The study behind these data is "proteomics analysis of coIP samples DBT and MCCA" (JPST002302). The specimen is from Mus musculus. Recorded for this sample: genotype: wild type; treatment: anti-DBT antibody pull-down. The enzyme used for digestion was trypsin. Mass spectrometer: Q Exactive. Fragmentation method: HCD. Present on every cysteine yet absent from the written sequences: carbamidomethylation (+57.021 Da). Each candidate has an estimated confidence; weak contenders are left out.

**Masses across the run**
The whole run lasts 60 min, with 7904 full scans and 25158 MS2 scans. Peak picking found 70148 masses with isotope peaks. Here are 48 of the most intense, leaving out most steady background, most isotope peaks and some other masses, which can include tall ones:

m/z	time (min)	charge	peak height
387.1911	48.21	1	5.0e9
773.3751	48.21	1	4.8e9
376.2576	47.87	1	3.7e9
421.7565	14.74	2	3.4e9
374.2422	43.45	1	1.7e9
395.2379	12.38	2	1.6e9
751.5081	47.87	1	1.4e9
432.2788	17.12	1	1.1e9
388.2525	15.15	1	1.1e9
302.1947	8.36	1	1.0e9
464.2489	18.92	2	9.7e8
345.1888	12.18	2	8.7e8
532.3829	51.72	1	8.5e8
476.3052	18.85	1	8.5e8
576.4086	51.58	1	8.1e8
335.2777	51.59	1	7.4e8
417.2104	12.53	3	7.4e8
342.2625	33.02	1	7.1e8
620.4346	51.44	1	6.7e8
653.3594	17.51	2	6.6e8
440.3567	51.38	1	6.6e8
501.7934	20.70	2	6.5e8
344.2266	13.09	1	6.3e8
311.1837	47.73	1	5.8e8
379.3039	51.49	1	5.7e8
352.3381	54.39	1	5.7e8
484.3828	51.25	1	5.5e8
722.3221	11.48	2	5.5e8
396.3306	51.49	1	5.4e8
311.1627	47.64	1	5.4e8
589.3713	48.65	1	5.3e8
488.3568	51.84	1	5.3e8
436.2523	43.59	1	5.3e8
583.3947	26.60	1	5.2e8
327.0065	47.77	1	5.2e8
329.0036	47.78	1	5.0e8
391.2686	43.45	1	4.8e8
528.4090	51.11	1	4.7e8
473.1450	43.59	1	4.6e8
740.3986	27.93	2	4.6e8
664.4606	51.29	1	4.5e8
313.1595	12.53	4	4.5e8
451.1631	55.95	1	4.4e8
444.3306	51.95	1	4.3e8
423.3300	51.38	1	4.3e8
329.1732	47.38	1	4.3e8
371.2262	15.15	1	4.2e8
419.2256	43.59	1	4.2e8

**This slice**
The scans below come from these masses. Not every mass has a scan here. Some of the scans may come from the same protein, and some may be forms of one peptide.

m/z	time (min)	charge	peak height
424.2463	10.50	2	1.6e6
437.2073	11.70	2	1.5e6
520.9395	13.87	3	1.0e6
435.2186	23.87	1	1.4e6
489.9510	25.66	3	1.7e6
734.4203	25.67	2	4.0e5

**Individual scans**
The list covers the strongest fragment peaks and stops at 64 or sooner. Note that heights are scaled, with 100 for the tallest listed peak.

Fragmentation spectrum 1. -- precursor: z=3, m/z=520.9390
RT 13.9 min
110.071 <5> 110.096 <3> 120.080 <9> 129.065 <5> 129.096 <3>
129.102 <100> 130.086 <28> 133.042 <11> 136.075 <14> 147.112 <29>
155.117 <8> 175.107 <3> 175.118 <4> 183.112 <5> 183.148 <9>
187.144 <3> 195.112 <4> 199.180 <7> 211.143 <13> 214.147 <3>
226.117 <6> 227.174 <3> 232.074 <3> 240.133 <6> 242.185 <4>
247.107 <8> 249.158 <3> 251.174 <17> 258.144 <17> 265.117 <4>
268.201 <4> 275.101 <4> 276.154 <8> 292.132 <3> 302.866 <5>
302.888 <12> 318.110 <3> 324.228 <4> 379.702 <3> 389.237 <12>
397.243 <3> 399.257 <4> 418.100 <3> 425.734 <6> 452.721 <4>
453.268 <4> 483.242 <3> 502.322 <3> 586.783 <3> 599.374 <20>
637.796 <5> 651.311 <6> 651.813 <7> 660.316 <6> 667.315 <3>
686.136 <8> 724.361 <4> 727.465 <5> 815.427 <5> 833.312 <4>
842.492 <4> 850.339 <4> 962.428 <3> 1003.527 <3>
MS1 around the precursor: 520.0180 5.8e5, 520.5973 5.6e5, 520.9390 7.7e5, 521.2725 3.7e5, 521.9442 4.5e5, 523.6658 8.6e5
Sequence: LKE[Methyl]CCEKPLLEK
How sure: low
Lower-ranked matches: LKECCE[Methyl]KPLLEK - low
Localization is not certain.
Protein: Albumin (ALB, P02768, Homo sapiens), a common contaminant
Marked peaks (first sequence):
129.10 → y1-H2O
130.09 → y1-NH3
133.04 → immonium C(cam)
147.11 → y1
242.19 → b2
258.14 → y2-H2O
276.15 → y2
324.23 → int PLL
389.24 → y3
453.27 → int PLLE
483.24 → y11(3+)
502.32 → y4
586.78 → b9(2+)
599.37 → y5
651.31 → y10-H2O(2+)
651.81 → y10-NH3(2+)
660.32 → y10(2+)
724.36 → y11(2+)
727.47 → y6
962.43 → b7

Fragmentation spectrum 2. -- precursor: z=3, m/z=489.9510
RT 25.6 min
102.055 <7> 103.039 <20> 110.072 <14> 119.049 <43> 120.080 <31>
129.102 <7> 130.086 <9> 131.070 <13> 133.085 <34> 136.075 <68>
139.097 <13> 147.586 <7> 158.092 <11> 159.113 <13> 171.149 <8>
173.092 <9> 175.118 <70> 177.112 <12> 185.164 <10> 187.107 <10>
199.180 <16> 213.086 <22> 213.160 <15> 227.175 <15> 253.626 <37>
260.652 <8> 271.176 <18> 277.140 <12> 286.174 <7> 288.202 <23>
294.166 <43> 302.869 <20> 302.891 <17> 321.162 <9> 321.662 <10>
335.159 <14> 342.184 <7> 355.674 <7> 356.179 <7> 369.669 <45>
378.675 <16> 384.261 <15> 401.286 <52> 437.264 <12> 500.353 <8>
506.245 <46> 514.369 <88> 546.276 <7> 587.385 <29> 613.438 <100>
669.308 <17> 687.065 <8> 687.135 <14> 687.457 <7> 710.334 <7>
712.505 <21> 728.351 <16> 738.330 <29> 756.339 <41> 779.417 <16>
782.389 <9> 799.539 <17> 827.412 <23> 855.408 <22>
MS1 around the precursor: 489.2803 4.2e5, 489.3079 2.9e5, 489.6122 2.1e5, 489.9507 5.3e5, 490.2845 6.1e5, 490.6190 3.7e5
Sequence: RHPDYSVVLLLR
How sure: very high
Protein: Albumin (ALB, P02768, Homo sapiens), a common contaminant
Marked peaks:
110.07 → immonium H
136.08 → immonium Y
147.59 → b2(2+)
158.09 → y1-NH3
175.12 → y1
185.16 → int VL-CO
187.11 → b3-H2O(2+)
199.18 → int LL-CO
213.09 → int PD
213.16 → int VL
227.18 → int LL
253.63 → b4(2+)
271.18 → y2-NH3
277.14 → b2-NH3
286.17 → int SVV
288.20 → y2
294.17 → b2
335.16 → b5(2+)
369.67 → b6-H2O(2+)
378.68 → b6(2+)
384.26 → y3-NH3
401.29 → y3
506.25 → b4
514.37 → y4
613.44 → y5
669.31 → b5
712.51 → y6
738.33 → b6-H2O
756.34 → b6
799.54 → y7
827.41 → a7
855.41 → b7

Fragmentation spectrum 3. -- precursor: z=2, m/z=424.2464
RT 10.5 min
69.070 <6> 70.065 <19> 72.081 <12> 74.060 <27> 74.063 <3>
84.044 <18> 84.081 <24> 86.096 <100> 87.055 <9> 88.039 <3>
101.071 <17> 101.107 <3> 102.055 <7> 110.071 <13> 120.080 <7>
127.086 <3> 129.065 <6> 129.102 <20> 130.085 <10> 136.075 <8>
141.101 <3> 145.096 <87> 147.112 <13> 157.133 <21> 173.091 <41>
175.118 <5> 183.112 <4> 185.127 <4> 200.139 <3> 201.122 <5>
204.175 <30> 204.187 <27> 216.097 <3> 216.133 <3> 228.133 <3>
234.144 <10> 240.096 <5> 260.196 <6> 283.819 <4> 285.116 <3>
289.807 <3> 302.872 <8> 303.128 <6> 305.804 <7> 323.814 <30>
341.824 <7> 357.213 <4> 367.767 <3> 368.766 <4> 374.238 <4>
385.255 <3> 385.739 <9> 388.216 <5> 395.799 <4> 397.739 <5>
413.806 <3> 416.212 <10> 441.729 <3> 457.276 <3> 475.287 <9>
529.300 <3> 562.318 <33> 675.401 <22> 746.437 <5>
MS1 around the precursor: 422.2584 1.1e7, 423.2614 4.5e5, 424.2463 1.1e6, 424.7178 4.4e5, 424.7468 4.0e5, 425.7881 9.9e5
Sequence: TAISTNIK
How sure: very high
Protein: 5-oxoprolinase (Oplah, Q8K010)
Marked peaks:
74.06 → a1
84.08 → immonium K-NH3
86.10 → immonium L/I
87.06 → immonium N
101.11 → immonium K
129.10 → y1-H2O
130.09 → y1-NH3
145.10 → a2
147.11 → y1
157.13 → int AI-CO
173.09 → b2
183.11 → int IS-H2O
185.13 → int AI
200.14 → int NI-CO
201.12 → int IS
216.10 → int TN
228.13 → int NI
260.20 → y2
285.12 → int STN-H2O
303.13 → int STN
357.21 → y3-NH3
374.24 → y3
416.21 → int ISTN
457.28 → y4-H2O
475.29 → y4
562.32 → y5
675.40 → y6
746.44 → y7

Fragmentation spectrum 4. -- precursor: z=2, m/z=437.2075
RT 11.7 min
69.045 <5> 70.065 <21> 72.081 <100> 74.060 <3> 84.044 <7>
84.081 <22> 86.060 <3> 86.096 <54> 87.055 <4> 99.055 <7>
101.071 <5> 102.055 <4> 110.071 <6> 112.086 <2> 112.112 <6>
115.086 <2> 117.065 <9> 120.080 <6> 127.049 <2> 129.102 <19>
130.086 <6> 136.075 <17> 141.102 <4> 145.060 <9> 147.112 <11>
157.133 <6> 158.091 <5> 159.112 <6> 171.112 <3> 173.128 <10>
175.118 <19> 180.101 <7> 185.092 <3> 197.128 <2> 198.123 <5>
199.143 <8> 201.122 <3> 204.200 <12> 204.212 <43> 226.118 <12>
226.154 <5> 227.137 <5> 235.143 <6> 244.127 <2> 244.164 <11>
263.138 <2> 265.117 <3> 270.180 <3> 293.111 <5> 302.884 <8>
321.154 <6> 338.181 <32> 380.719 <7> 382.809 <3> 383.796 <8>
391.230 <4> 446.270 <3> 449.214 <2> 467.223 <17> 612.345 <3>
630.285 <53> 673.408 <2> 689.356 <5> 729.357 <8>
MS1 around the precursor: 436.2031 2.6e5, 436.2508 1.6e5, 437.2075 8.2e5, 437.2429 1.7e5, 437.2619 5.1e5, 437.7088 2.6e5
Sequence: GSVYEYR
How sure: very high
Protein: 5-oxoprolinase (Oplah, Q8K010)
Marked peaks:
72.08 → immonium V
84.04 → immonium E-H2O
102.06 → immonium E
112.09 → immonium R-NH3
117.07 → a2
127.05 → b2-H2O
136.08 → immonium Y
145.06 → b2
158.09 → y1-NH3
175.12 → y1
226.12 → b3-H2O
235.14 → int VY-CO
244.13 → b3
263.14 → int VY
265.12 → int YE-CO
293.11 → int YE
321.15 → y2-NH3
338.18 → y2
449.21 → y3-H2O
467.22 → y3
630.29 → y4
729.36 → y5

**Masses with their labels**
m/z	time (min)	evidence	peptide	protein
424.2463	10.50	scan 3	TAISTNIK	Oplah
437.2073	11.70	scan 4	GSVYEYR	Oplah
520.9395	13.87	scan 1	LKE[Methyl]CCEKPLLEK (site uncertain)	ALB of Homo sapiens, a contaminant
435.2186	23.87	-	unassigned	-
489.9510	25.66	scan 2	RHPDYSVVLLLR	ALB of Homo sapiens, a contaminant
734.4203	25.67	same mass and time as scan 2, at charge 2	RHPDYSVVLLLR	ALB of Homo sapiens, a contaminant

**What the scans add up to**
- Scans 1 and 2: 2 peptides of Albumin (ALB, P02768, Homo sapiens), a common contaminant. These scans cover residues 299-310 and 361-372 of its 609 residues.
- Scans 3 and 4: 2 peptides of 5-oxoprolinase (Oplah, Q8K010). These scans cover residues 759-766 and 1276-1282 of its 1288 residues.